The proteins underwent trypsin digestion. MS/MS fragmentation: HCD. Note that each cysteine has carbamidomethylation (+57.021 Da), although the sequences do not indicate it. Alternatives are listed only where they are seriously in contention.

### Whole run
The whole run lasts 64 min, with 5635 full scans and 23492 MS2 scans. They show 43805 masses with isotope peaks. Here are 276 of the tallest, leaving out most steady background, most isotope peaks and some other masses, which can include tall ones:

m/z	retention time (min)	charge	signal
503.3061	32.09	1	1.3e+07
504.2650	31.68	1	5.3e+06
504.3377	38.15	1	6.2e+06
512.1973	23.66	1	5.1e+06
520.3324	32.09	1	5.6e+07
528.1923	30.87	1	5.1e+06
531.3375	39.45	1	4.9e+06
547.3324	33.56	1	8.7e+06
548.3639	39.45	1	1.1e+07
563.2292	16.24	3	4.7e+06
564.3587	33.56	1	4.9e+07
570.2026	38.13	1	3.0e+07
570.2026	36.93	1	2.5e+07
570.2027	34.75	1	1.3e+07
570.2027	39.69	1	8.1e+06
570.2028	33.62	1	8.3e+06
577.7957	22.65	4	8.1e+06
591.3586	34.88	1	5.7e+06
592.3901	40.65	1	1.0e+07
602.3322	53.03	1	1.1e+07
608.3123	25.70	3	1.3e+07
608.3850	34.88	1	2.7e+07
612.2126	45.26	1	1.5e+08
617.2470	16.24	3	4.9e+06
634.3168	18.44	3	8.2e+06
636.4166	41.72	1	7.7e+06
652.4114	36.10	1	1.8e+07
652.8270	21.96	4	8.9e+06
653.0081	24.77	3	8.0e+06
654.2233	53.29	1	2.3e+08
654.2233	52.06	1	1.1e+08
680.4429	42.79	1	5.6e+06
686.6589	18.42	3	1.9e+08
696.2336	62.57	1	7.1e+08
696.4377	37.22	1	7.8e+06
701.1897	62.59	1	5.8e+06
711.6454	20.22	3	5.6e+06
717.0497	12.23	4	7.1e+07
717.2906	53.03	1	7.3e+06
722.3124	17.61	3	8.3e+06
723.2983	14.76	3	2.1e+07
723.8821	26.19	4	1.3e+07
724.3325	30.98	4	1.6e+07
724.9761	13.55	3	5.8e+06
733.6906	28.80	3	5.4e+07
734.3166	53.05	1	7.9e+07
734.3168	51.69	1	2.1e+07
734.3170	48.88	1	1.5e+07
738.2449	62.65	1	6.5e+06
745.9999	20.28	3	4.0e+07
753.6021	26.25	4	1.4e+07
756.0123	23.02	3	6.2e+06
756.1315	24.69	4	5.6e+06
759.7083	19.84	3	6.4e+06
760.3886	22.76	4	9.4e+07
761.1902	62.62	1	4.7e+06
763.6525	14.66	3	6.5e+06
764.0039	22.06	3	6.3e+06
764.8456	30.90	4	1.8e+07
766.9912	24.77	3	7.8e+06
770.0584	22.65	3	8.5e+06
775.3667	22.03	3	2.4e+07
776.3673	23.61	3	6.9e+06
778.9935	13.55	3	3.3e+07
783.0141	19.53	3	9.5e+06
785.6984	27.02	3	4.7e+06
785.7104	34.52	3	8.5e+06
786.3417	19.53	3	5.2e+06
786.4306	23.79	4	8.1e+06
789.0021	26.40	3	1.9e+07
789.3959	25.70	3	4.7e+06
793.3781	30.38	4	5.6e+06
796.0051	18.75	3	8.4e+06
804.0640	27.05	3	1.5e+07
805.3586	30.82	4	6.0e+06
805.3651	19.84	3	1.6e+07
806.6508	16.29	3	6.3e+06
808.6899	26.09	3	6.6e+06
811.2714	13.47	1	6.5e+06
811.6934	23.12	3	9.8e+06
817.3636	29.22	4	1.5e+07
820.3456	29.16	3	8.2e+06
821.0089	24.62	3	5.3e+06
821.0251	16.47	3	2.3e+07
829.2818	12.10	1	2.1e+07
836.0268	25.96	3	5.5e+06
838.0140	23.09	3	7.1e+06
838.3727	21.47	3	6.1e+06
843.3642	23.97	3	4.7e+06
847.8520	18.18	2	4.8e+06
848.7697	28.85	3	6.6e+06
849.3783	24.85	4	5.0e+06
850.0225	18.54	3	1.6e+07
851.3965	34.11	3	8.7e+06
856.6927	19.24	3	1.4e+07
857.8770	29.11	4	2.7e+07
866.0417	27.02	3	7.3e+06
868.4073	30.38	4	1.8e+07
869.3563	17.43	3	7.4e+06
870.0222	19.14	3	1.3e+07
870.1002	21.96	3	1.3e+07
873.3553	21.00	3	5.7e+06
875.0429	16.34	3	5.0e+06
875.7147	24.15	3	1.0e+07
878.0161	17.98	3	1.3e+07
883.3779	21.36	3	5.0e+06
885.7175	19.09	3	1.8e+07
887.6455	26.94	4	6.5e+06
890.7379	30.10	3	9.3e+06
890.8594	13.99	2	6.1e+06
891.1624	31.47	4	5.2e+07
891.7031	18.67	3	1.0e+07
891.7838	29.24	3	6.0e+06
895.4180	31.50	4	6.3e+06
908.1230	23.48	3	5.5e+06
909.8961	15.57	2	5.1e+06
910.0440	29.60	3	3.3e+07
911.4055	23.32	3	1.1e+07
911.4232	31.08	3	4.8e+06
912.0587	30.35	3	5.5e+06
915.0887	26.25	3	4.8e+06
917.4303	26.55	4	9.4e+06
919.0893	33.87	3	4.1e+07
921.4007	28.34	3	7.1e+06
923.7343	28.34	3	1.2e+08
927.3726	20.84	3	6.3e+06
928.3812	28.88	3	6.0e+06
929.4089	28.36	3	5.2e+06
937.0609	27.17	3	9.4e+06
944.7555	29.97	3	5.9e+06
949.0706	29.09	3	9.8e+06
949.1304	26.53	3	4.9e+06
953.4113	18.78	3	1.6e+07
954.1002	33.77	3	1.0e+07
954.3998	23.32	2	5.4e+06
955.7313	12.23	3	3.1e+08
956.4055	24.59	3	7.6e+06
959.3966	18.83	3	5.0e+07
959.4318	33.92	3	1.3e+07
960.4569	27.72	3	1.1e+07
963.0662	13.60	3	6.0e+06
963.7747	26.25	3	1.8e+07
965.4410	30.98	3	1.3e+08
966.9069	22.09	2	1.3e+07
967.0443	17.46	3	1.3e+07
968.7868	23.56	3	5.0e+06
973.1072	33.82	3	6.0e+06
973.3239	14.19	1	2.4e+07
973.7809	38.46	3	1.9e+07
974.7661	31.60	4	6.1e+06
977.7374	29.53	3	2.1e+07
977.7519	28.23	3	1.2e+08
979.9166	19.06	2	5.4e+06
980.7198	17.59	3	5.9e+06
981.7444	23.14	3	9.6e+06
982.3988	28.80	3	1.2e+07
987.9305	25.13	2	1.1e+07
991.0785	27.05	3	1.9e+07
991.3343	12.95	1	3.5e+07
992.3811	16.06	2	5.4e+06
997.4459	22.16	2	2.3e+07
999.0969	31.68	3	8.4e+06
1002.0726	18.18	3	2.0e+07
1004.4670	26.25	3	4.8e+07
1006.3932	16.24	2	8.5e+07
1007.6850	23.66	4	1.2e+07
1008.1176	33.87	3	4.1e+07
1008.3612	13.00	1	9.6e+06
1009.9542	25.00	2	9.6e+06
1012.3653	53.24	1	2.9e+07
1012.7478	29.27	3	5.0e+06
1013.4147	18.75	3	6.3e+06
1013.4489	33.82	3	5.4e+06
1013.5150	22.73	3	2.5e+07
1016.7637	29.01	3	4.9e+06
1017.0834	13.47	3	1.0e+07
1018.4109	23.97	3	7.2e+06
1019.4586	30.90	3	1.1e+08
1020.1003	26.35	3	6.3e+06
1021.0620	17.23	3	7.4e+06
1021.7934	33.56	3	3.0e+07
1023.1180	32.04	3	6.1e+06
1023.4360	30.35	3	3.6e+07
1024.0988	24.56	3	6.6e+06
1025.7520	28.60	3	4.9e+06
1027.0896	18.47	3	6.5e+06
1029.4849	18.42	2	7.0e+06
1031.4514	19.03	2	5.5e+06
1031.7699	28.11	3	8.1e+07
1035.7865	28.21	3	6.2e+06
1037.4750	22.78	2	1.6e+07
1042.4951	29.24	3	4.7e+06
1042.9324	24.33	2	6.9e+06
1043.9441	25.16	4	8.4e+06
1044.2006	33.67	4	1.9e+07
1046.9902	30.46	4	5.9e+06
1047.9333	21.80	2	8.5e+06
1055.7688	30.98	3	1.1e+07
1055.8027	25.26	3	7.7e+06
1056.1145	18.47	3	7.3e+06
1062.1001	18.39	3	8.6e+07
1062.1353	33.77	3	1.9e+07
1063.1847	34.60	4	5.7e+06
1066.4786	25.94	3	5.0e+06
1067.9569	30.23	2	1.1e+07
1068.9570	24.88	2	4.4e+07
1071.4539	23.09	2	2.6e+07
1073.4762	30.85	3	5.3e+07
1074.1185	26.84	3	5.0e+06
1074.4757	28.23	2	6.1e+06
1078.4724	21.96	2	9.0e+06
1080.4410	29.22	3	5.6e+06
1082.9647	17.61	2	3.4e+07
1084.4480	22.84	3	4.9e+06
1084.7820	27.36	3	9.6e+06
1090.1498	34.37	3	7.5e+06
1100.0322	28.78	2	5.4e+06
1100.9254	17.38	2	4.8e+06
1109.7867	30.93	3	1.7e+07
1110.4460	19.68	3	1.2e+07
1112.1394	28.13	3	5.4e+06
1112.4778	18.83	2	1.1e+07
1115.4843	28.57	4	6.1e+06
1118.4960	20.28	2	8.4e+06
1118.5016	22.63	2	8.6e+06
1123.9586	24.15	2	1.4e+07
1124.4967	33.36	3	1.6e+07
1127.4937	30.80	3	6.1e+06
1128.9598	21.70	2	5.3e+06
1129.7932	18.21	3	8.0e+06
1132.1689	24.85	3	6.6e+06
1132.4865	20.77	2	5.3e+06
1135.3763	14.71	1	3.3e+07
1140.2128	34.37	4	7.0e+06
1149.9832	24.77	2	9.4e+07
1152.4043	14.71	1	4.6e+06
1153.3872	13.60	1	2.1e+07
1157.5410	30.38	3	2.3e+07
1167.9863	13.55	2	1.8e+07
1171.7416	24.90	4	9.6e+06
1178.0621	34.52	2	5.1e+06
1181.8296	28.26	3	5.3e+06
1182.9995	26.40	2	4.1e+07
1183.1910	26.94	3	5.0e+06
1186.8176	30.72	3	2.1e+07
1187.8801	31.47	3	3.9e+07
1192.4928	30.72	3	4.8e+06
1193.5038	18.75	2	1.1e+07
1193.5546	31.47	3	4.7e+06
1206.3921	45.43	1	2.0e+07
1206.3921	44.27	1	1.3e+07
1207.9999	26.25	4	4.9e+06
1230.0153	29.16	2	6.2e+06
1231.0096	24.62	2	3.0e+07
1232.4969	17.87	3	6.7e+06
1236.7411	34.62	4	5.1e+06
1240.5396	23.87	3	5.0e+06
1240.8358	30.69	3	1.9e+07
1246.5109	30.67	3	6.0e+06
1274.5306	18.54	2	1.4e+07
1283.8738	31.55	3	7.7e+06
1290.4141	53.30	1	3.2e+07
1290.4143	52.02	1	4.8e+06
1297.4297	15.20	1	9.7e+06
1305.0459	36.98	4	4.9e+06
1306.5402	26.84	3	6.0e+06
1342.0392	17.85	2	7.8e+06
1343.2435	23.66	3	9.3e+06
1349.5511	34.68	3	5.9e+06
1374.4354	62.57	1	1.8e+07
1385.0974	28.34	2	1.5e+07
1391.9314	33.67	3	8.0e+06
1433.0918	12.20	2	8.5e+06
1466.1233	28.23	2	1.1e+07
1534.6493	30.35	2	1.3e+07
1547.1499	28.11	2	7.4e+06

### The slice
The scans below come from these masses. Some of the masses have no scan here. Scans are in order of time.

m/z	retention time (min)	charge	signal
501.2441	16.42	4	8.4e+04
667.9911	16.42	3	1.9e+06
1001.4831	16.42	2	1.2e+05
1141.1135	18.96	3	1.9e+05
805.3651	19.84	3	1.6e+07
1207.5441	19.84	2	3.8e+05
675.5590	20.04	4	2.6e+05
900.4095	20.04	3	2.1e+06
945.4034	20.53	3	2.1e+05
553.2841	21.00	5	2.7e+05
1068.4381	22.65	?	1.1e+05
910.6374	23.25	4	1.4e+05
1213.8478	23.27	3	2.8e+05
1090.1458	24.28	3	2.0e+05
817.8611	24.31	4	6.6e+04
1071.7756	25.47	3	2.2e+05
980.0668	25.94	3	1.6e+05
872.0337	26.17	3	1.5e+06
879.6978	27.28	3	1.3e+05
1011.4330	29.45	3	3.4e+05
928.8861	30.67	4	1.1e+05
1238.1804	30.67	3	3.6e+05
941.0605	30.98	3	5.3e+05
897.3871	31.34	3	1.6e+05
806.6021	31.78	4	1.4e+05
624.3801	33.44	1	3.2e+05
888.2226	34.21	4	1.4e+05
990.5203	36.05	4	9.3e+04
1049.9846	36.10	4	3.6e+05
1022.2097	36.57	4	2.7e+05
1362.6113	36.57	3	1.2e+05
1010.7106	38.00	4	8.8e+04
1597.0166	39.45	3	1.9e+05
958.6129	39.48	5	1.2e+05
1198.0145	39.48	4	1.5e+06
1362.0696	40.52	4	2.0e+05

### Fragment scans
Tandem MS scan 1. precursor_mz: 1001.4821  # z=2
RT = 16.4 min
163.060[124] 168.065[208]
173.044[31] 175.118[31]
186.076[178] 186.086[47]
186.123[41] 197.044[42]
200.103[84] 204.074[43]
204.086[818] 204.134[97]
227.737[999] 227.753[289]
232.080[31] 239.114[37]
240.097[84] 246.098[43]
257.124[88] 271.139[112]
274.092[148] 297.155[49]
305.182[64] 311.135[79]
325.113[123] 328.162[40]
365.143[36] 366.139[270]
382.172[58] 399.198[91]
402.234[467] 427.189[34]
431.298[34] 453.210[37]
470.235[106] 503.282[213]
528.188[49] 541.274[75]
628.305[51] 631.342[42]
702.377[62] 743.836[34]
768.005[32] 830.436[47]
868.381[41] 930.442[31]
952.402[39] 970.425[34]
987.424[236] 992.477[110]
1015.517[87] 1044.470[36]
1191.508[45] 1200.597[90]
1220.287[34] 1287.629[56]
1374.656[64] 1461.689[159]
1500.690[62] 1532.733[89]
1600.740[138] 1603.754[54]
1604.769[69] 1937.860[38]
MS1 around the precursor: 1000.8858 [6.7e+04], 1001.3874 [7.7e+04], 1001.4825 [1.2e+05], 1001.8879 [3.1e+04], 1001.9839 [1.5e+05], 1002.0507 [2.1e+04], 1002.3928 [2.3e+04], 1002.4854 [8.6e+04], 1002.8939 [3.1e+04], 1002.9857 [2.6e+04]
Fragment ions: 204.13 is y2, 305.18 is y3, 402.23 is y4, 503.28 is y5, 631.34 is y6, 702.38 is y7, 830.44 is y8, 1015.52 is y10, 1200.60 is y12, 1287.63 is y13, 1374.66 is y14, 1461.69 is y15, 1532.73 is y16, 1603.75 is y17, 930.44 is y19++, 271.14 is b3, 399.20 is b4, 470.24 is b5, 541.27 is b6, 628.31 is b7, 1044.47 is b12, 1600.74 is b17, 186.12 is y2-H2O, 382.17 is b4-NH3, 453.21 is b5-NH3, 970.43 is b11-NH3, 992.48 is precursor-H2O++, 328.16 is int AQQ, 1604.77 is y17 isotope
Match: AAQQAASSSGQGQQAQTPTGK (confidence 99%)

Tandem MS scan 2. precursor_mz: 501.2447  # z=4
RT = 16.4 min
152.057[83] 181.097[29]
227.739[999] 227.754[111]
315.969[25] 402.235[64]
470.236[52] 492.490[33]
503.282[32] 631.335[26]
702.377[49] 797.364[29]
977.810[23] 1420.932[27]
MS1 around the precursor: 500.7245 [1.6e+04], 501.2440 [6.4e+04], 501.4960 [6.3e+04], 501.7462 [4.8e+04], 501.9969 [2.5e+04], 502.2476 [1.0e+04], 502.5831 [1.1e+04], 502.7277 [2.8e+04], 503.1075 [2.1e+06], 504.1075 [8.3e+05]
The same neutral mass as scan 1, at another charge and at about the same time. Recurring here: that scan's b5, y4, y5, y6 and y7.
Fragment ions: 402.24 is y4, 503.28 is y5, 631.34 is y6, 702.38 is y7, 470.24 is b5
Match: AAQQAASSSGQGQQAQTPTGK (confidence 90%)

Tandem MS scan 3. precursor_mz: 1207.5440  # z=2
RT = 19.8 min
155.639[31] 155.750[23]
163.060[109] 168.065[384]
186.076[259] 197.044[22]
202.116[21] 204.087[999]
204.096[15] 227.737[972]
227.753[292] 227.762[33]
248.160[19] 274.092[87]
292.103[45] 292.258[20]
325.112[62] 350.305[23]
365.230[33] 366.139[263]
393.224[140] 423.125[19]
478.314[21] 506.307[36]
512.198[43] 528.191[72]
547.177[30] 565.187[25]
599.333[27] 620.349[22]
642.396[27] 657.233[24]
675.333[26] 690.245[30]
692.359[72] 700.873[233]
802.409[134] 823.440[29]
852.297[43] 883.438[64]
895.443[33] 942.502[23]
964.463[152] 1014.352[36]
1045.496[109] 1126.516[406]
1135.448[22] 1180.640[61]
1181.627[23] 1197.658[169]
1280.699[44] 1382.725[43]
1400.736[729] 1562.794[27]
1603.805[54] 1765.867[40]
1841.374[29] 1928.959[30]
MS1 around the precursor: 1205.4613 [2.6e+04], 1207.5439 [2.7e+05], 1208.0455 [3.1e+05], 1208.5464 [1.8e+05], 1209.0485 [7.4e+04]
Fragment ions: 248.16 is y2, 692.36 is y6, 942.50 is y8, 393.22 is b4, 506.31 is b5, 620.35 is b6, 675.33 is y6-NH3, 365.23 is a4, 478.31 is a5, 168.07 is HexNAc-2H2O, 186.08 is HexNAc-H2O, 204.09 is HexNAc, 366.14 is HexHexNAc, 528.19 is Hex2HexNAc, 599.33 is Y0++, 700.87 is Y1++, 802.41 is Y2++, 883.44 is Y3++, 964.46 is Y4++, 1045.50 is Y5++, 1197.66 is Y0, 1400.74 is Y1, 1603.81 is Y2, 1765.87 is Y3
Match: VGVHINTTQTK with an N-glycan of about 1216 Da, composition not settled (confidence 90%)

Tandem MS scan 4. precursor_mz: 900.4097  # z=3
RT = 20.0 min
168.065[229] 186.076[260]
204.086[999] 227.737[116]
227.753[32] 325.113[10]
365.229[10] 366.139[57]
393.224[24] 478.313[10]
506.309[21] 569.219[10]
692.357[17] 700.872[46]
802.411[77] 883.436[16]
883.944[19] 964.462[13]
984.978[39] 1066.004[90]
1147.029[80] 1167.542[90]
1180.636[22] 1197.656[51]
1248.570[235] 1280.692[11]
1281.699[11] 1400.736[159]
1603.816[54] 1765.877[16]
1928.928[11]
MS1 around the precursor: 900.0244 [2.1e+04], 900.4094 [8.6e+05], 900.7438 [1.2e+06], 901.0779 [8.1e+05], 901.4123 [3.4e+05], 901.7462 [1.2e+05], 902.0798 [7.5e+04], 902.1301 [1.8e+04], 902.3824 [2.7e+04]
Fragment ions: 692.36 is y6, 393.22 is b4, 506.31 is b5, 365.23 is a4, 478.31 is a5, 168.07 is HexNAc-2H2O, 186.08 is HexNAc-H2O, 204.09 is HexNAc, 366.14 is HexHexNAc, 700.87 is Y1++, 802.41 is Y2++, 883.44 is Y3++, 964.46 is Y4++, 1197.66 is Y0, 1400.74 is Y1, 1603.82 is Y2, 1765.88 is Y3, 883.94 is Y3++ isotope
Match: VGVHIN(+1501.56)TTQTK (confidence 90%)

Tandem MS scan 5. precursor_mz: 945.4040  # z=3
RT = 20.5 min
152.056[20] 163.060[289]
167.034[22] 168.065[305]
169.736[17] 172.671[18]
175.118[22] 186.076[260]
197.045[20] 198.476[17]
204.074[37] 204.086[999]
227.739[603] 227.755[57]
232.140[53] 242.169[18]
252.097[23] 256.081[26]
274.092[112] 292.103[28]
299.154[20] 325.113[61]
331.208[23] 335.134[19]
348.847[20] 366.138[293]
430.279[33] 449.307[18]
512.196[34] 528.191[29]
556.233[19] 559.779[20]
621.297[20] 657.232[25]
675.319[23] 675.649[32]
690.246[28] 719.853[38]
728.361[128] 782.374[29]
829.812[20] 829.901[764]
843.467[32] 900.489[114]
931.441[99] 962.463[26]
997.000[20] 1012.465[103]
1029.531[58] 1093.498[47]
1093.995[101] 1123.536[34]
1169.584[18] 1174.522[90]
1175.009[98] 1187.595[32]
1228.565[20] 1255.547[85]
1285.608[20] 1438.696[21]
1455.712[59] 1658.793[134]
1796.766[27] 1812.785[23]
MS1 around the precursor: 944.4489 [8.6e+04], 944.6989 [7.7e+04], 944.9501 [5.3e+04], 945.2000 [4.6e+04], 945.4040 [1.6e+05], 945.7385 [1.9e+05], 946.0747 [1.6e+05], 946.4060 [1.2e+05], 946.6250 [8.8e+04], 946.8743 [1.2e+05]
Fragment ions: 175.12 is y1, 232.14 is y2, 331.21 is y3, 430.28 is y4, 843.47 is y8, 900.49 is y9, 1029.53 is y10, 1187.60 is y12, 556.23 is b6, 1169.58 is y12-H2O, 252.10 is b3-NH3, 168.07 is HexNAc-2H2O, 186.08 is HexNAc-H2O, 204.09 is HexNAc, 366.14 is HexHexNAc, 528.19 is Hex2HexNAc, 621.30 is Y2+++, 675.32 is Y3+++, 728.36 is Y0++, 829.90 is Y1++, 931.44 is Y2++, 1012.47 is Y3++, 1093.50 is Y4++, 1174.52 is Y5++, 1455.71 is Y0, 1658.79 is Y1, 675.65 is Y3+++ isotope, 1094.00 is Y4++ isotope
Match: GPNGTEGPSQTVVGR plus an N-glycan near 1378 Da; its composition is open (confidence 90%)

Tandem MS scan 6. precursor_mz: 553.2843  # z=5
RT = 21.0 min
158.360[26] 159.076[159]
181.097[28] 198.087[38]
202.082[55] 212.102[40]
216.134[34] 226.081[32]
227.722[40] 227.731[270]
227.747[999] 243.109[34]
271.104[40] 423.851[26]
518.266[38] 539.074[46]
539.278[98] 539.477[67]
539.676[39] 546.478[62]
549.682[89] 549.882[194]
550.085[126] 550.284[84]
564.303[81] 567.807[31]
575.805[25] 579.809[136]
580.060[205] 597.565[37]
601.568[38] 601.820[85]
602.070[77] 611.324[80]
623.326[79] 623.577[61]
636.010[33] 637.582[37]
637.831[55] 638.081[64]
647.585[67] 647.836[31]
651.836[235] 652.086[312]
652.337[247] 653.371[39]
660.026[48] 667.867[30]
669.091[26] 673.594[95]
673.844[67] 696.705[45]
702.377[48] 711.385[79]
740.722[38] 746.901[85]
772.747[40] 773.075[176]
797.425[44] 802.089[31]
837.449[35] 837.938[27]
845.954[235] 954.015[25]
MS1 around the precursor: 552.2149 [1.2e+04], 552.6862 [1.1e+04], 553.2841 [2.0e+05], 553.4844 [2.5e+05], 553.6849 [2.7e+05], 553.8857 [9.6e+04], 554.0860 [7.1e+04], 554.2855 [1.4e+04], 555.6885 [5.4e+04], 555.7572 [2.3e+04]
Fragment ions: 653.37 is y6, 567.81 is y10++, 611.32 is y11++, 667.87 is y12++, 711.39 is y13++, 746.90 is y14++, 797.43 is y15++, 845.95 is y16++, 564.30 is y16+++, 636.01 is y18+++, 702.38 is y20+++, 772.75 is y22+++, 539.07 is y27^5, 159.08 is b2, 198.09 is b3-H2O, 549.68 is precursor-H2O^5, 549.88 is precursor-NH3^5, 202.08 is int SGG, 539.28 is y27^5 isotope, 539.48 is y27^5 2nd isotope, 539.68 is y27^5 3rd isotope, 550.09 is precursor-NH3^5 isotope, 550.28 is precursor-NH3^5 2nd isotope
Match: ASGGSSPNQASKPTASLSSHTRPPVQGR (confidence 90%)

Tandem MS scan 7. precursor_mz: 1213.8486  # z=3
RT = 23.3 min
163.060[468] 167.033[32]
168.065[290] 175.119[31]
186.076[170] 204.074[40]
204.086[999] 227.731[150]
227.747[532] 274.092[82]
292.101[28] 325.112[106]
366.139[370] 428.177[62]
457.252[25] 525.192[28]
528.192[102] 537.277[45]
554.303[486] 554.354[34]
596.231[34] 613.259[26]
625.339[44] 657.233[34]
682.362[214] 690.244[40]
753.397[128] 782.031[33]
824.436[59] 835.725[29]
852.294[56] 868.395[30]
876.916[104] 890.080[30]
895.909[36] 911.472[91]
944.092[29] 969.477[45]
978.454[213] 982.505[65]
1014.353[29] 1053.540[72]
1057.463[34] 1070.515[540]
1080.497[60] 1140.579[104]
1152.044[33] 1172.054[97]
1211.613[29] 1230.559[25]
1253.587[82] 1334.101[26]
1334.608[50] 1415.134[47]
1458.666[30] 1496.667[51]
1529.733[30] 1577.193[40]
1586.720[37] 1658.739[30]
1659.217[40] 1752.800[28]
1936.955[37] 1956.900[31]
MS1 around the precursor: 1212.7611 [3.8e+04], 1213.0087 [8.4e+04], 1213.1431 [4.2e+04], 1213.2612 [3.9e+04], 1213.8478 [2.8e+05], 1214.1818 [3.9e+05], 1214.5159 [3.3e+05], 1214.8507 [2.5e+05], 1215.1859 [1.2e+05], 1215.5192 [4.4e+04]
Fragment ions: 175.12 is y1, 457.25 is y4, 554.30 is y5, 625.34 is y6, 682.36 is y7, 753.40 is y8, 824.44 is y9, 911.47 is y10, 982.51 is y11, 1053.54 is y12, 1140.58 is y13, 1211.61 is y14, 876.92 is y20++, 537.28 is y5-NH3, 868.40 is y20-NH3++, 168.07 is HexNAc-2H2O, 186.08 is HexNAc-H2O, 204.09 is HexNAc, 366.14 is HexHexNAc, 528.19 is Hex2HexNAc, 835.73 is Y3+++, 1070.52 is Y1++, 1172.05 is Y2++, 1334.10 is Y4++, 1415.13 is Y5++, 1936.96 is Y0, 428.18 is int PGGTD, 1334.61 is Y4++ isotope
Match: ALPGGTDNASAASAAGAPGPQR carrying about 1703 Da of N-glycan of unsettled composition (confidence 90%)

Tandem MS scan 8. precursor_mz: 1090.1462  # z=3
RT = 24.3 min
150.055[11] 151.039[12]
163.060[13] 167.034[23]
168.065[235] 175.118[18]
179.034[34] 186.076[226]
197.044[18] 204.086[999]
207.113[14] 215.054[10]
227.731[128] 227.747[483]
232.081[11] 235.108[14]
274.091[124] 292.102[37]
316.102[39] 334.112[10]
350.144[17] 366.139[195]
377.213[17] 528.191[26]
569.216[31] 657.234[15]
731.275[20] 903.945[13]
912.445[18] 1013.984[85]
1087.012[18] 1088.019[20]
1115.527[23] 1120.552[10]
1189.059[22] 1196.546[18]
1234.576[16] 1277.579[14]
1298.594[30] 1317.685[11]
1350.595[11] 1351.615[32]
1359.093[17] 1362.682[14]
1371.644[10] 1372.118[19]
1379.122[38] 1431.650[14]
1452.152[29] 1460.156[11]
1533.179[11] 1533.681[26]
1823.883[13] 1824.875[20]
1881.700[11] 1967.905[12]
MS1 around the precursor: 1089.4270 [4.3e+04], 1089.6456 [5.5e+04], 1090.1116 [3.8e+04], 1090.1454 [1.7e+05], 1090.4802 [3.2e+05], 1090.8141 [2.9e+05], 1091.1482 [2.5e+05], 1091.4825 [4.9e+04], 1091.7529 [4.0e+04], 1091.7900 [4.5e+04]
Fragment ions: 175.12 is y1, 377.21 is y3, 1317.69 is y14, 235.11 is b2, 1234.58 is b14, 207.11 is a2, 168.07 is HexNAc-2H2O, 186.08 is HexNAc-H2O, 204.09 is HexNAc, 366.14 is HexHexNAc, 528.19 is Hex2HexNAc, 912.45 is Y0++, 1013.98 is Y1++, 1087.01 is Y1+Fuc++, 1115.53 is Y2++, 1196.55 is Y3++, 1277.58 is Y4++, 1823.88 is Y0, 1824.88 is Y0 isotope
Match: AYNSAGTGPSSAAVNVTTR, glycosylated (about 1445 Da of glycan, composition uncertain) (confidence 90%)

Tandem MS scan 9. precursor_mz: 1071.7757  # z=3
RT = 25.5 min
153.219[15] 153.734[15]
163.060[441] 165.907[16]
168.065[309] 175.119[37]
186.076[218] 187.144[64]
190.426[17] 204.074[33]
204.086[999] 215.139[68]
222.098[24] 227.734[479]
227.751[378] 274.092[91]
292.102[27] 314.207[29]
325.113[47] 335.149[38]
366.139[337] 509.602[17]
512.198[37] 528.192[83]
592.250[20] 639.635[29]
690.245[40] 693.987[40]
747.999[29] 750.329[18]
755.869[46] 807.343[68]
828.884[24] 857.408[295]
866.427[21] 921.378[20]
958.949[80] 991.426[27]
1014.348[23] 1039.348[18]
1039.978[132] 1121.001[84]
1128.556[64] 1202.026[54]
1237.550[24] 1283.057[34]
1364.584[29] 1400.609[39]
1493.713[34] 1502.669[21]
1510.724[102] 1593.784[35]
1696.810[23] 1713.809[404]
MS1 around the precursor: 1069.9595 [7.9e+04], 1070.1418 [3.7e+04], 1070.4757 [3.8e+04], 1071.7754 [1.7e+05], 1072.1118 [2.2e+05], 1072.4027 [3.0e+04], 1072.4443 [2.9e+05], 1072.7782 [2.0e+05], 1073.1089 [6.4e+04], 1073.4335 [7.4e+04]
Fragment ions: 175.12 is y1, 335.15 is y2, 592.25 is y4, 807.34 is y7, 921.38 is y8, 215.14 is b2, 314.21 is b3, 187.14 is a2, 168.07 is HexNAc-2H2O, 186.08 is HexNAc-H2O, 204.09 is HexNAc, 366.14 is HexHexNAc, 528.19 is Hex2HexNAc, 639.64 is Y2+++, 755.87 is Y0++, 857.41 is Y1++, 958.95 is Y2++, 1039.98 is Y3++, 1121.00 is Y4++, 1202.03 is Y5++, 1510.72 is Y0, 1713.81 is Y1
Match: TIVYLNGSAQECR carrying about 1703 Da of N-glycan of unsettled composition (confidence 90%)

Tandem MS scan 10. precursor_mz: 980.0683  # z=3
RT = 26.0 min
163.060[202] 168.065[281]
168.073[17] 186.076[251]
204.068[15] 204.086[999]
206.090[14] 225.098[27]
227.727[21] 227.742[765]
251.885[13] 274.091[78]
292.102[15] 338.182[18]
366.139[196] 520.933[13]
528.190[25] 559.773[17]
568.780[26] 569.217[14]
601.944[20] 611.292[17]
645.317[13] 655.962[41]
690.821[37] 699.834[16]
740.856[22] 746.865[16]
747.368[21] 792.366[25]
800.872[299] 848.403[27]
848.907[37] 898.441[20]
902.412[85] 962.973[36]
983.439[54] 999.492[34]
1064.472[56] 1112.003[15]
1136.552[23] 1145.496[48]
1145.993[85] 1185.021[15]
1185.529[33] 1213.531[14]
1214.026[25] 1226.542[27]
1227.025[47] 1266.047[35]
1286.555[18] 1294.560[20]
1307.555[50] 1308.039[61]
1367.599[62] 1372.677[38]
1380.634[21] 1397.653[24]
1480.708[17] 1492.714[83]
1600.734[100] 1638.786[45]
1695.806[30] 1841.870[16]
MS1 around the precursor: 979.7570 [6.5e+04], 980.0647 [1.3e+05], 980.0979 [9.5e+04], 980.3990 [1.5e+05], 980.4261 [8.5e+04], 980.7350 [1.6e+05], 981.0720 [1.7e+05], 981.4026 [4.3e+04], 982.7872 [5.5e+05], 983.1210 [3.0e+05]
Fragment ions: 898.44 is y7, 999.49 is y8, 1136.55 is y9, 568.78 is y9++, 559.77 is y9-H2O++, 168.07 is HexNAc-2H2O, 186.08 is HexNAc-H2O, 204.09 is HexNAc, 366.14 is HexHexNAc, 528.19 is Hex2HexNAc, 601.94 is Y2+++, 655.96 is Y3+++, 800.87 is Y1++, 902.41 is Y2++, 983.44 is Y3++, 1064.47 is Y4++, 1145.50 is Y5++, 1397.65 is Y0, 1600.73 is Y1, 1145.99 is Y5++ isotope
Match: FNHTCLTFTTR, glycosylated (about 1541 Da of glycan, composition uncertain) (confidence 90%)

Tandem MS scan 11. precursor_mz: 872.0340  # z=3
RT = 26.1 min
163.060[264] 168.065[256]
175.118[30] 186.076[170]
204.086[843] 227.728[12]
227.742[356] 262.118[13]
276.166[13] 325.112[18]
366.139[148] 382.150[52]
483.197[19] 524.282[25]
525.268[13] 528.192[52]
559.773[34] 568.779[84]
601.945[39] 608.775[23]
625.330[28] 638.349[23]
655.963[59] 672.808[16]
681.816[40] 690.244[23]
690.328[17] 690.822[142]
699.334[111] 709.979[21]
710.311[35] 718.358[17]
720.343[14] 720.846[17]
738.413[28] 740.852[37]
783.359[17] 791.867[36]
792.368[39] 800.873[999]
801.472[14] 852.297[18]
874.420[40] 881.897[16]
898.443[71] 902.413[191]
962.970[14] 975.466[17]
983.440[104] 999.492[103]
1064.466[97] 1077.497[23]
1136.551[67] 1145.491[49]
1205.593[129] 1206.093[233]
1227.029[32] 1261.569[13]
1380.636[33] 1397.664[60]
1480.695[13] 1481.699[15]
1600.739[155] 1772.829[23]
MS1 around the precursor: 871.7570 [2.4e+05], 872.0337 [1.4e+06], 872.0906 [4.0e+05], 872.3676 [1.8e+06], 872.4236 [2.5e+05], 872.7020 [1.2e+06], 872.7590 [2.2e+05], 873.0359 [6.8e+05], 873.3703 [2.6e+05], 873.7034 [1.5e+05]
Fragment ions: 175.12 is y1, 276.17 is y2, 524.28 is y4, 625.33 is y5, 738.41 is y6, 898.44 is y7, 999.49 is y8, 1136.55 is y9, 568.78 is y9++, 262.12 is b2, 559.77 is y9-H2O++, 382.15 is b3-NH3, 483.20 is b4-NH3, 168.07 is HexNAc-2H2O, 186.08 is HexNAc-H2O, 204.09 is HexNAc, 366.14 is HexHexNAc, 528.19 is Hex2HexNAc, 601.95 is Y2+++, 655.96 is Y3+++, 699.33 is Y0++, 709.98 is Y4+++, 800.87 is Y1++, 902.41 is Y2++, 983.44 is Y3++, 1064.47 is Y4++, 1145.49 is Y5++, 1397.66 is Y0, 1600.74 is Y1, 710.31 is Y4+++ isotope
Match: FN(+1216.42)HTCLTFTTR (confidence 90%)

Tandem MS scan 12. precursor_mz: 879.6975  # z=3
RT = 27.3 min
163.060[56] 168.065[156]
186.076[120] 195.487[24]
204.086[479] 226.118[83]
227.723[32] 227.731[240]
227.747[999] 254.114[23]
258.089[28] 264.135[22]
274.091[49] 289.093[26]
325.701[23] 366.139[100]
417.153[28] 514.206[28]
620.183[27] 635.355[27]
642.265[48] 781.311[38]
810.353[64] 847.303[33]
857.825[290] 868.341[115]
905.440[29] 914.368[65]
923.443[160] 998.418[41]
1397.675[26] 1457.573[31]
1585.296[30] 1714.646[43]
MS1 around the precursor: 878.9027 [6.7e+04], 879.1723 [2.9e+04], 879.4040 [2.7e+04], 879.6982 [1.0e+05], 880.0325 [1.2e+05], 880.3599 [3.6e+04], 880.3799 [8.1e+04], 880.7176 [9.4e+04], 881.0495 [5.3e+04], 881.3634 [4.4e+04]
Fragment ions: 781.31 is y8, 868.34 is y9, 1457.57 is y14, 1714.65 is y16, 857.83 is y16++, 914.37 is y17++, 998.42 is y19++, 289.09 is b2, 417.15 is b3, 514.21 is b4, 642.27 is b5, 810.35 is b7, 923.44 is b8, 905.44 is b8-H2O, 620.18 is int PCSCD
Match: QCQPQPALPCSCDNISGCSAGSDK (confidence 90%)

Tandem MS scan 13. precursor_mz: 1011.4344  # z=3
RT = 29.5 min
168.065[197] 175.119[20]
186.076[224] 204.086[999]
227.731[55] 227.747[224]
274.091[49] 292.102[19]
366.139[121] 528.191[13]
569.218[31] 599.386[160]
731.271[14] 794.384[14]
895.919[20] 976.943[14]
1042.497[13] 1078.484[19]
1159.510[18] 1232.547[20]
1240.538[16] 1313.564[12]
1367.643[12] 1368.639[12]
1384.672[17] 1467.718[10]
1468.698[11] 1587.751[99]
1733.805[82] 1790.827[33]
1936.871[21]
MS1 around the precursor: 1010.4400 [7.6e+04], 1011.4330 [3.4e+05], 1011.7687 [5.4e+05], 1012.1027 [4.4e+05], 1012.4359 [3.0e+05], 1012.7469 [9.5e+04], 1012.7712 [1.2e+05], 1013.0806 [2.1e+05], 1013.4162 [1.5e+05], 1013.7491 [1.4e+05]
Fragment ions: 175.12 is y1, 599.39 is y5, 168.07 is HexNAc-2H2O, 186.08 is HexNAc-H2O, 204.09 is HexNAc, 366.14 is HexHexNAc, 528.19 is Hex2HexNAc, 794.38 is Y1++, 895.92 is Y2++, 976.94 is Y3++, 1384.67 is Y0, 1587.75 is Y1, 1733.81 is Y1+Fuc, 1790.83 is Y2, 1936.87 is Y2+Fuc
Match: YNYTEDPTILR carrying about 1648 Da of N-glycan of unsettled composition (confidence 90%)

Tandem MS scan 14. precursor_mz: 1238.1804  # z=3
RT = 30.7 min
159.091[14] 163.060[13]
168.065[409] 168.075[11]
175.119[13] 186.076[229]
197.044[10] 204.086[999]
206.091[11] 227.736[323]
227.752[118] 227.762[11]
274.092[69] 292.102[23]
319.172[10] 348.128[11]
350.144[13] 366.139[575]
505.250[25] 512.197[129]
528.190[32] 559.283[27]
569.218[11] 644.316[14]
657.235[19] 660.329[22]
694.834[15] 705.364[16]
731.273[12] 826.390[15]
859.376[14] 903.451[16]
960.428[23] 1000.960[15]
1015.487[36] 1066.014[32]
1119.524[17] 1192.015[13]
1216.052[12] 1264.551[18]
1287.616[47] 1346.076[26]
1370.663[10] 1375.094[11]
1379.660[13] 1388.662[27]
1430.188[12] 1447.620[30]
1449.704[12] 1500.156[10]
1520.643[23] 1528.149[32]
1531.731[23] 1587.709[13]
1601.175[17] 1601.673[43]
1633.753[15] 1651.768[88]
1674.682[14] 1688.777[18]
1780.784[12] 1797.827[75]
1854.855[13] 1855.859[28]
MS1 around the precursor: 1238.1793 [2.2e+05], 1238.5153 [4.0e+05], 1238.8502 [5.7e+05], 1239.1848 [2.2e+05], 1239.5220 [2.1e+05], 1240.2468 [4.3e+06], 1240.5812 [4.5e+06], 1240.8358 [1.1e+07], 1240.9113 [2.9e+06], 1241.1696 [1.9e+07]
Fragment ions: 175.12 is y1, 319.17 is y3, 505.25 is y4, 705.36 is y6, 660.33 is y11++, 1015.49 is y9-NH3, 168.07 is HexNAc-2H2O, 186.08 is HexNAc-H2O, 204.09 is HexNAc, 274.09 is NeuAc-H2O, 292.10 is NeuAc, 366.14 is HexHexNAc, 512.20 is HexHexNAcFuc, 528.19 is Hex2HexNAc, 657.24 is HexHexNAcNeuAc, 826.39 is Y1++, 1000.96 is Y2+Fuc++, 1651.77 is Y1, 1797.83 is Y1+Fuc, 1854.86 is Y2, 159.09 is imm. W, 1855.86 is Y2 isotope
Match: ETWNN(+2262.81)VTVWGSR isolated at M+1 (confidence 90%)

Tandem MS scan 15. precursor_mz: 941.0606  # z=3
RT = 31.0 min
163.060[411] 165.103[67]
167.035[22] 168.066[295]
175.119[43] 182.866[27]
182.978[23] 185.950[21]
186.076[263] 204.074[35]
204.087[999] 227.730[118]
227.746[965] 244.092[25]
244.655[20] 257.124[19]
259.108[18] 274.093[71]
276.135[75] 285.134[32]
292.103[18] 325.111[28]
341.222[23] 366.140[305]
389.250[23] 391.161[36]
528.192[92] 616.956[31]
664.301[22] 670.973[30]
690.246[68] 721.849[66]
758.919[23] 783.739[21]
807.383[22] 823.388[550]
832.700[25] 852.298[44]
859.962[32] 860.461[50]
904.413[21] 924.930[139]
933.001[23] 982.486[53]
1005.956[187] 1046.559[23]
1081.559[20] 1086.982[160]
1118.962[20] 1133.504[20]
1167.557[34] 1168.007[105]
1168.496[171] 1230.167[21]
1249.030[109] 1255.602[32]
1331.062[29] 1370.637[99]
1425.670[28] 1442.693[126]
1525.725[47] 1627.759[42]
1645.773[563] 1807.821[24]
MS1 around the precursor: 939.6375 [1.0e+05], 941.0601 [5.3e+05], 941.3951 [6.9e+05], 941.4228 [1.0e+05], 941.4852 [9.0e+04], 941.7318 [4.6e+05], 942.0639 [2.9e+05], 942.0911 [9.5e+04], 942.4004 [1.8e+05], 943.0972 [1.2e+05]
Fragment ions: 175.12 is y1, 389.25 is y3, 1167.56 is y10, 276.14 is b2, 391.16 is b3, 664.30 is b6, 860.46 is y7-H2O, 259.11 is b2-NH3, 168.07 is HexNAc-2H2O, 186.08 is HexNAc-H2O, 204.09 is HexNAc, 366.14 is HexHexNAc, 528.19 is Hex2HexNAc, 616.96 is Y2+++, 670.97 is Y3+++, 721.85 is Y0++, 823.39 is Y1++, 924.93 is Y2++, 1005.96 is Y3++, 1086.98 is Y4++, 1168.01 is Y5++, 1442.69 is Y0, 1645.77 is Y1, 244.09 is int QD
Match: FQDSSVFNETLR carrying about 1378 Da of N-glycan of unsettled composition (confidence 90%)

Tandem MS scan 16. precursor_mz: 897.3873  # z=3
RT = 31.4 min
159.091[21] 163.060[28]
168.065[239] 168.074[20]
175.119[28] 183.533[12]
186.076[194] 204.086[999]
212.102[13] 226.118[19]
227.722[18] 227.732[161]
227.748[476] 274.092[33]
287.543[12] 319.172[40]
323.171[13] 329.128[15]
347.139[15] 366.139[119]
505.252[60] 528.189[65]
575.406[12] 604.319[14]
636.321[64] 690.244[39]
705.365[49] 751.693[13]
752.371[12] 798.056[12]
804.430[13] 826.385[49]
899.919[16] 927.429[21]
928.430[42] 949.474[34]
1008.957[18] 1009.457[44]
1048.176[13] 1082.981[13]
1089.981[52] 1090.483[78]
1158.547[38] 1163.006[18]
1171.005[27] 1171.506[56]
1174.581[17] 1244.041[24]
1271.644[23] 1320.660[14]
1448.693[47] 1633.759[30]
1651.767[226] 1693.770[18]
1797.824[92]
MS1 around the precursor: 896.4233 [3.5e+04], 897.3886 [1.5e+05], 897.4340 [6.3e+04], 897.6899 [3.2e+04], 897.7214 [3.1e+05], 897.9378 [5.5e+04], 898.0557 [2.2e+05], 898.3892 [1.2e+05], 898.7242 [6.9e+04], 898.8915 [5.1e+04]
Fragment ions: 175.12 is y1, 319.17 is y3, 505.25 is y4, 604.32 is y5, 705.37 is y6, 804.43 is y7, 927.43 is b8-NH3, 168.07 is HexNAc-2H2O, 186.08 is HexNAc-H2O, 204.09 is HexNAc, 366.14 is HexHexNAc, 528.19 is Hex2HexNAc, 826.39 is Y1++, 1008.96 is Y3++, 1089.98 is Y4++, 1171.01 is Y5++, 1448.69 is Y0, 1651.77 is Y1, 1797.82 is Y1+Fuc, 159.09 is imm. W, 1090.48 is Y4++ isotope, 1171.51 is Y5++ isotope
Match: ETWNN(+1241.45)VTVWGSR (confidence 90%)

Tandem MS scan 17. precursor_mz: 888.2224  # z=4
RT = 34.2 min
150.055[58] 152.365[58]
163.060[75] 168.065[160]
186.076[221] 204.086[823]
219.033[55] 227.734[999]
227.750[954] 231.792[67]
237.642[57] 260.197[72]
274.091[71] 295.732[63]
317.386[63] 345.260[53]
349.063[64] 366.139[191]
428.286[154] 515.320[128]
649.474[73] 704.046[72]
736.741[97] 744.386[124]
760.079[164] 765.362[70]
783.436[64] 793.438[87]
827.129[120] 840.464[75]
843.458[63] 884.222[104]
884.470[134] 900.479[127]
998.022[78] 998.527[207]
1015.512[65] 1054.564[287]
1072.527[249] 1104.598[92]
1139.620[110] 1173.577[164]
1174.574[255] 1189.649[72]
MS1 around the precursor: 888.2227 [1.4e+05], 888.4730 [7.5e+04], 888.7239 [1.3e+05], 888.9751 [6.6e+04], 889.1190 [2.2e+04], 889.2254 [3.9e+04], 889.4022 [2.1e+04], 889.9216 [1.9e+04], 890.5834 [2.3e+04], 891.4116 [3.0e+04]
Fragment ions: 260.20 is y2, 428.29 is y4, 515.32 is y5, 744.39 is y7, 843.46 is y8, 900.48 is y9, 1015.51 is y10, 1072.53 is y11, 1173.58 is y12, 783.44 is b7, 998.02 is b18++, 1054.56 is b19++, 1139.62 is b21++, 760.08 is b21+++
Match: TSPQQKLIIVEGCQRQGAIVAVTGDGVNDSPALK (confidence 90%)

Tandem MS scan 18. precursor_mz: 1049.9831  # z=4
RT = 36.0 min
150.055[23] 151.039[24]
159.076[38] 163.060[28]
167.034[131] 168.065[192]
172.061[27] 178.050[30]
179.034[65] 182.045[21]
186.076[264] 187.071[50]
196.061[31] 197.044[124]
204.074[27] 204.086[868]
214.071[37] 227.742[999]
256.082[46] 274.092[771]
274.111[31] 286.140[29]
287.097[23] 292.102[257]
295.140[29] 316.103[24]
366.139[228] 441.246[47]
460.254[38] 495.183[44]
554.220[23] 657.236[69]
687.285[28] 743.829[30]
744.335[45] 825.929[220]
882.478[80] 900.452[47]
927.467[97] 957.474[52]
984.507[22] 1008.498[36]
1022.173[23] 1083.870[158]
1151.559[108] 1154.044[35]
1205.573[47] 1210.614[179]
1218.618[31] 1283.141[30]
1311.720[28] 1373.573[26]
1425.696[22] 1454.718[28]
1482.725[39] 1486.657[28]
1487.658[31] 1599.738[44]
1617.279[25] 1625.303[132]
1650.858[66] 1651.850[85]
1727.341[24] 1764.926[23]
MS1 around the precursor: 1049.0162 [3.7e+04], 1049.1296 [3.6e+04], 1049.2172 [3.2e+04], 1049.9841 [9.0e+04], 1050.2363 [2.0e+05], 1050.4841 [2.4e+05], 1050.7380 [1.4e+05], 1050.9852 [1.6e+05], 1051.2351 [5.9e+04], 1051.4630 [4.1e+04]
Fragment ions: -
Match: no reliable match

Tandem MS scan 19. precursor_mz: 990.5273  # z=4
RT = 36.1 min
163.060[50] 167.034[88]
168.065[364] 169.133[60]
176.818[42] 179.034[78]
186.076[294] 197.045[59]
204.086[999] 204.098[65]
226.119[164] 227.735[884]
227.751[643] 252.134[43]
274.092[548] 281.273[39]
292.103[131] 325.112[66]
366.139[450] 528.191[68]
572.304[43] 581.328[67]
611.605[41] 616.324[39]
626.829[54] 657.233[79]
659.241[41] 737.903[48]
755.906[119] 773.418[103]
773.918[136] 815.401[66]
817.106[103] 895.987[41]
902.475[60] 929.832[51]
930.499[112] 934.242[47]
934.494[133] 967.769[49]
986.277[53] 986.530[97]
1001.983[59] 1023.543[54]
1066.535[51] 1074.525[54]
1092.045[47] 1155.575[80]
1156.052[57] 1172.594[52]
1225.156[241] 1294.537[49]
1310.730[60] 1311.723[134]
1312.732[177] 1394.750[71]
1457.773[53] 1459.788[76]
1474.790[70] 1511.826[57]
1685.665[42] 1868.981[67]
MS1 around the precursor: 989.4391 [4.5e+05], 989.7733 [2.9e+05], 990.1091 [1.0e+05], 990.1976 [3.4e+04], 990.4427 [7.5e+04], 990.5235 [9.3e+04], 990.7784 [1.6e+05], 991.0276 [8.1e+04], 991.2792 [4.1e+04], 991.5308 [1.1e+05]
Fragment ions: 572.30 is y5, 1023.54 is y10, 1474.79 is y14, 737.90 is y14++, 773.42 is y15++, 1868.98 is y18, 1225.16 is y24++, 817.11 is y24+++, 929.83 is y27+++, 226.12 is b2, 1172.59 is b12, 755.91 is b15++, 1457.77 is y14-NH3, 616.32 is b6-H2O, 815.40 is b8-NH3, 1155.58 is b12-NH3, 626.83 is b13-NH3++, 1459.79 is b29-H2O++, 986.28 is precursor-NH3++++, 773.92 is y15++ isotope, 986.53 is precursor-NH3++++ isotope
Match: QPTLHGPTPATAPQLPVAEALPEPAPPKEPSGPLPEQAK (confidence 60%)

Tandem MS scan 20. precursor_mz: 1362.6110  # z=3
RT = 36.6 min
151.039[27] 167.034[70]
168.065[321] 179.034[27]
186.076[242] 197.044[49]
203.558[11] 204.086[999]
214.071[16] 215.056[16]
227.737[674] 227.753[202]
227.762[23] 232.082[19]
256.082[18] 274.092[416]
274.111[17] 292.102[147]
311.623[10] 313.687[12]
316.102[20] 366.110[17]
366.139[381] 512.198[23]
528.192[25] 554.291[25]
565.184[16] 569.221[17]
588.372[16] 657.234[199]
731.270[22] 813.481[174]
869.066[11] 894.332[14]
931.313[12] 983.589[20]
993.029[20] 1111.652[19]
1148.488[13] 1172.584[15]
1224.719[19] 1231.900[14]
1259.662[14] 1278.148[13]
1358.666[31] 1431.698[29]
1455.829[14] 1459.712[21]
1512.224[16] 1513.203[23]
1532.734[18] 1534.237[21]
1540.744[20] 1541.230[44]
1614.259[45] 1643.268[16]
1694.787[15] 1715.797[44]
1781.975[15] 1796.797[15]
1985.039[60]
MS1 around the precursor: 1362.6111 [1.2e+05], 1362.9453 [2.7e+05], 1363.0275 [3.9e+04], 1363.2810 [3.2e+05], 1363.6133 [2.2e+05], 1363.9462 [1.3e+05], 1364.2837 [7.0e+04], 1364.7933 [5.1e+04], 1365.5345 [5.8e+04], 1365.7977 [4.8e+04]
Fragment ions: 588.37 is y6, 813.48 is y9, 983.59 is y11, 1111.65 is y12, 1224.72 is y13, 168.07 is HexNAc-2H2O, 186.08 is HexNAc-H2O, 204.09 is HexNAc, 274.09 is NeuAc-H2O, 292.10 is NeuAc, 366.14 is HexHexNAc, 512.20 is HexHexNAcFuc, 528.19 is Hex2HexNAc, 657.23 is HexHexNAcNeuAc, 993.03 is Y1++, 1781.98 is Y0, 1985.04 is Y1
Match: NN(+2303.84)VTEIQGIPGAASGLIK (confidence 90%)

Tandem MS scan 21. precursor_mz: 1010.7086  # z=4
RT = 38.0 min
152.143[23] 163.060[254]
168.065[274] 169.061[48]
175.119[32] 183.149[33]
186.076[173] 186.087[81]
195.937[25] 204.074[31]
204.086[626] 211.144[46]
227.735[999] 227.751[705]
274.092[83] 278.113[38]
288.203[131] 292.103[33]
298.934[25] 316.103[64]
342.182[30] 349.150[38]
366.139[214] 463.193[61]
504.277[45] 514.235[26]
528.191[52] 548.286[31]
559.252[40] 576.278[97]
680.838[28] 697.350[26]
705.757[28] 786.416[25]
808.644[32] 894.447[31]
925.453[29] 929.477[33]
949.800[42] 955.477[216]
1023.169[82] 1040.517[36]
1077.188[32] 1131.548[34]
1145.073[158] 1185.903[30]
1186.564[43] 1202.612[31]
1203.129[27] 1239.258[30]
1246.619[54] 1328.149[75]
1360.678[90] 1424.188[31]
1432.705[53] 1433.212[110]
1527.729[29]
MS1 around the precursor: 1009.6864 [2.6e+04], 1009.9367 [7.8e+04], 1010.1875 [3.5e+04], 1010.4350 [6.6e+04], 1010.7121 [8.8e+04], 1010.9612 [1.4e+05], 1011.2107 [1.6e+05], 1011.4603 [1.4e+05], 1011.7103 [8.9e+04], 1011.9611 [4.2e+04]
Fragment ions: 175.12 is y1, 288.20 is y2, 504.28 is y4, 186.09 is b2, 349.15 is b3, 463.19 is b4, 576.28 is b5, 786.42 is b7, 169.06 is b2-NH3, 559.25 is b5-NH3, 548.29 is a5, 168.07 is HexNAc-2H2O, 186.08 is HexNAc-H2O, 204.09 is HexNAc, 366.14 is HexHexNAc, 528.19 is Hex2HexNAc, 955.48 is Y1+++, 1023.17 is Y2+++, 1077.19 is Y3+++, 1432.71 is Y1++, 183.15 is int LP-CO, 211.14 is int LP, 278.11 is int NY, 342.18 is int PIM, 1433.21 is Y1++ isotope
Match: ANYNLPIMVTDSGKPPMTNITDLR, glycosylated (about 1378 Da of glycan, composition uncertain) (confidence 90%)

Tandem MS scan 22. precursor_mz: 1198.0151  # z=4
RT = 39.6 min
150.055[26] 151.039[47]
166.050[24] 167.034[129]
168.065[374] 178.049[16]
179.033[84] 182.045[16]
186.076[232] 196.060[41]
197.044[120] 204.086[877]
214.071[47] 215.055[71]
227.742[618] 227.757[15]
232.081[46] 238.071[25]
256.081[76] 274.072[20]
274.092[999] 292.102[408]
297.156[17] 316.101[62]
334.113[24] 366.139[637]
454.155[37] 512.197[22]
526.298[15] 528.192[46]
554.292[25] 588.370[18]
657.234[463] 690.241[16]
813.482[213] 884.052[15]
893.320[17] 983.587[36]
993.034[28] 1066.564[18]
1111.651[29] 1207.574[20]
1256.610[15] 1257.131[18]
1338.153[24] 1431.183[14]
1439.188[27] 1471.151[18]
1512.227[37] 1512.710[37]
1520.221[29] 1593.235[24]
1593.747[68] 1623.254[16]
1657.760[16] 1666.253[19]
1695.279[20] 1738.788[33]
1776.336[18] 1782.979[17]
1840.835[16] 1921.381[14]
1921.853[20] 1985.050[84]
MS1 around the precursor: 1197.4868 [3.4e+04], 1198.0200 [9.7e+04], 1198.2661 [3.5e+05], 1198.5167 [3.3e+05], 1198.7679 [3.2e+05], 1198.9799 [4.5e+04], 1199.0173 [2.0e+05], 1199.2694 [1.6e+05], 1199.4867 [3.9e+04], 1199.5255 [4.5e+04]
Fragment ions: 588.37 is y6, 813.48 is y9, 983.59 is y11, 1111.65 is y12, 168.07 is HexNAc-2H2O, 186.08 is HexNAc-H2O, 204.09 is HexNAc, 274.09 is NeuAc-H2O, 292.10 is NeuAc, 366.14 is HexHexNAc, 512.20 is HexHexNAcFuc, 528.19 is Hex2HexNAc, 657.23 is HexHexNAcNeuAc, 993.03 is Y1++, 1256.61 is Y4++, 1985.05 is Y1, 297.16 is int PGAA
Match: NN(+3007.06)VTEIQGIPGAASGLIK (confidence 90%)

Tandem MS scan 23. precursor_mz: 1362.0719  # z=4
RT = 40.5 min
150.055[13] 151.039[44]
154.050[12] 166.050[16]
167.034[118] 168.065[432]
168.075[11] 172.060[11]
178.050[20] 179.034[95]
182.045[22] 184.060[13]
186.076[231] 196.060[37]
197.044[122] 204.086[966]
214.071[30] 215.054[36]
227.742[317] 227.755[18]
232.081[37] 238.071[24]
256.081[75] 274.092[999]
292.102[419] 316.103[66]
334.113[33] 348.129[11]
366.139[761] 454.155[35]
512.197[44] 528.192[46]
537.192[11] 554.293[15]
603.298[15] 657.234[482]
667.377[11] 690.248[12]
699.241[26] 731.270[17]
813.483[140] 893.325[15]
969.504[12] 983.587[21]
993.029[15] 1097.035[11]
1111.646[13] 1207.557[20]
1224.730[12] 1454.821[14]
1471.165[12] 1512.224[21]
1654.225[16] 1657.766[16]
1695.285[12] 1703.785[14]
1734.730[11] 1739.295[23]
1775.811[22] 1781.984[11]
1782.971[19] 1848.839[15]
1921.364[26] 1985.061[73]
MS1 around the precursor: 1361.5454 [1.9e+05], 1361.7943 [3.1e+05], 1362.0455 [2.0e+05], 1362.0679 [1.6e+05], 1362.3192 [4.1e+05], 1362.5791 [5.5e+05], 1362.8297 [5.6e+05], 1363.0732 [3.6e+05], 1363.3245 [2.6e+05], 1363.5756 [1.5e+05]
Fragment ions: 813.48 is y9, 983.59 is y11, 1111.65 is y12, 1224.73 is y13, 1454.82 is y15, 969.50 is b9, 168.07 is HexNAc-2H2O, 186.08 is HexNAc-H2O, 204.09 is HexNAc, 274.09 is NeuAc-H2O, 292.10 is NeuAc, 366.14 is HexHexNAc, 512.20 is HexHexNAcFuc, 528.19 is Hex2HexNAc, 657.23 is HexHexNAcNeuAc, 993.03 is Y1++, 1781.98 is Y0, 1985.06 is Y1
Match: NN(+3663.29)VTEIQGIPGAASGLIK (confidence 90%)

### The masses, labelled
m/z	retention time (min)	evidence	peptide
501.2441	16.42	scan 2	AAQQAASSSGQGQQAQTPTGK
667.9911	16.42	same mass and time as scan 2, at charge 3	AAQQAASSSGQGQQAQTPTGK
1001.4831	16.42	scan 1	AAQQAASSSGQGQQAQTPTGK
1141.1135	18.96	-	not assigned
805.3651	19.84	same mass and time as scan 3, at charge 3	VGVHINTTQTK with an N-glycan of about 1216 Da, composition not settled
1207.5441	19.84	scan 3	VGVHINTTQTK carrying about 1216 Da of N-glycan of unsettled composition
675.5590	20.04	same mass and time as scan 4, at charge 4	VGVHIN(+1501.56)TTQTK
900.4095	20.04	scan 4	VGVHIN(+1501.56)TTQTK
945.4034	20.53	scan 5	GPNGTEGPSQTVVGR plus an N-glycan near 1378 Da; its composition is open
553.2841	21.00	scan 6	ASGGSSPNQASKPTASLSSHTRPPVQGR
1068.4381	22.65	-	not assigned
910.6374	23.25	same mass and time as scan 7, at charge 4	ALPGGTDNASAASAAGAPGPQR, glycosylated (about 1703 Da of glycan, composition uncertain)
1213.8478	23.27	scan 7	ALPGGTDNASAASAAGAPGPQR, glycosylated (about 1703 Da of glycan, composition uncertain)
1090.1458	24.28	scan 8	AYNSAGTGPSSAAVNVTTR carrying about 1445 Da of N-glycan of unsettled composition
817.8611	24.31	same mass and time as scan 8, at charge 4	AYNSAGTGPSSAAVNVTTR carrying about 1445 Da of N-glycan of unsettled composition
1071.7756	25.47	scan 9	TIVYLNGSAQECR plus an N-glycan near 1703 Da; its composition is open
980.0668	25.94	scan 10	FNHTCLTFTTR, glycosylated (about 1541 Da of glycan, composition uncertain)
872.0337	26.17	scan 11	FN(+1216.42)HTCLTFTTR
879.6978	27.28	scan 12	QCQPQPALPCSCDNISGCSAGSDK
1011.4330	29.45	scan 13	YNYTEDPTILR plus an N-glycan near 1648 Da; its composition is open
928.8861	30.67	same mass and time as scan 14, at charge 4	ETWNN(+2262.81)VTVWGSR isolated at M+1
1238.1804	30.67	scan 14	ETWNN(+2262.81)VTVWGSR isolated at M+1
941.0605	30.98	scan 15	FQDSSVFNETLR carrying about 1378 Da of N-glycan of unsettled composition
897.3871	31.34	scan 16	ETWNN(+1241.45)VTVWGSR
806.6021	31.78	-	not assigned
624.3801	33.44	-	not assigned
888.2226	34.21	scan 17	TSPQQKLIIVEGCQRQGAIVAVTGDGVNDSPALK
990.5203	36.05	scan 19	QPTLHGPTPATAPQLPVAEALPEPAPPKEPSGPLPEQAK (uncertain)
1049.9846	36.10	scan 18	not assigned
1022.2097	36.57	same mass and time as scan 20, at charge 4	NN(+2303.84)VTEIQGIPGAASGLIK
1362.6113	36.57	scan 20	NN(+2303.84)VTEIQGIPGAASGLIK
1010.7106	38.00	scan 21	ANYNLPIMVTDSGKPPMTNITDLR plus an N-glycan near 1378 Da; its composition is open
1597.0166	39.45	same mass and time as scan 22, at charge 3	NN(+3007.06)VTEIQGIPGAASGLIK
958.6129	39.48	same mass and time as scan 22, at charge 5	NN(+3007.06)VTEIQGIPGAASGLIK
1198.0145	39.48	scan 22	NN(+3007.06)VTEIQGIPGAASGLIK
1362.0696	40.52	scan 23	NN(+3663.29)VTEIQGIPGAASGLIK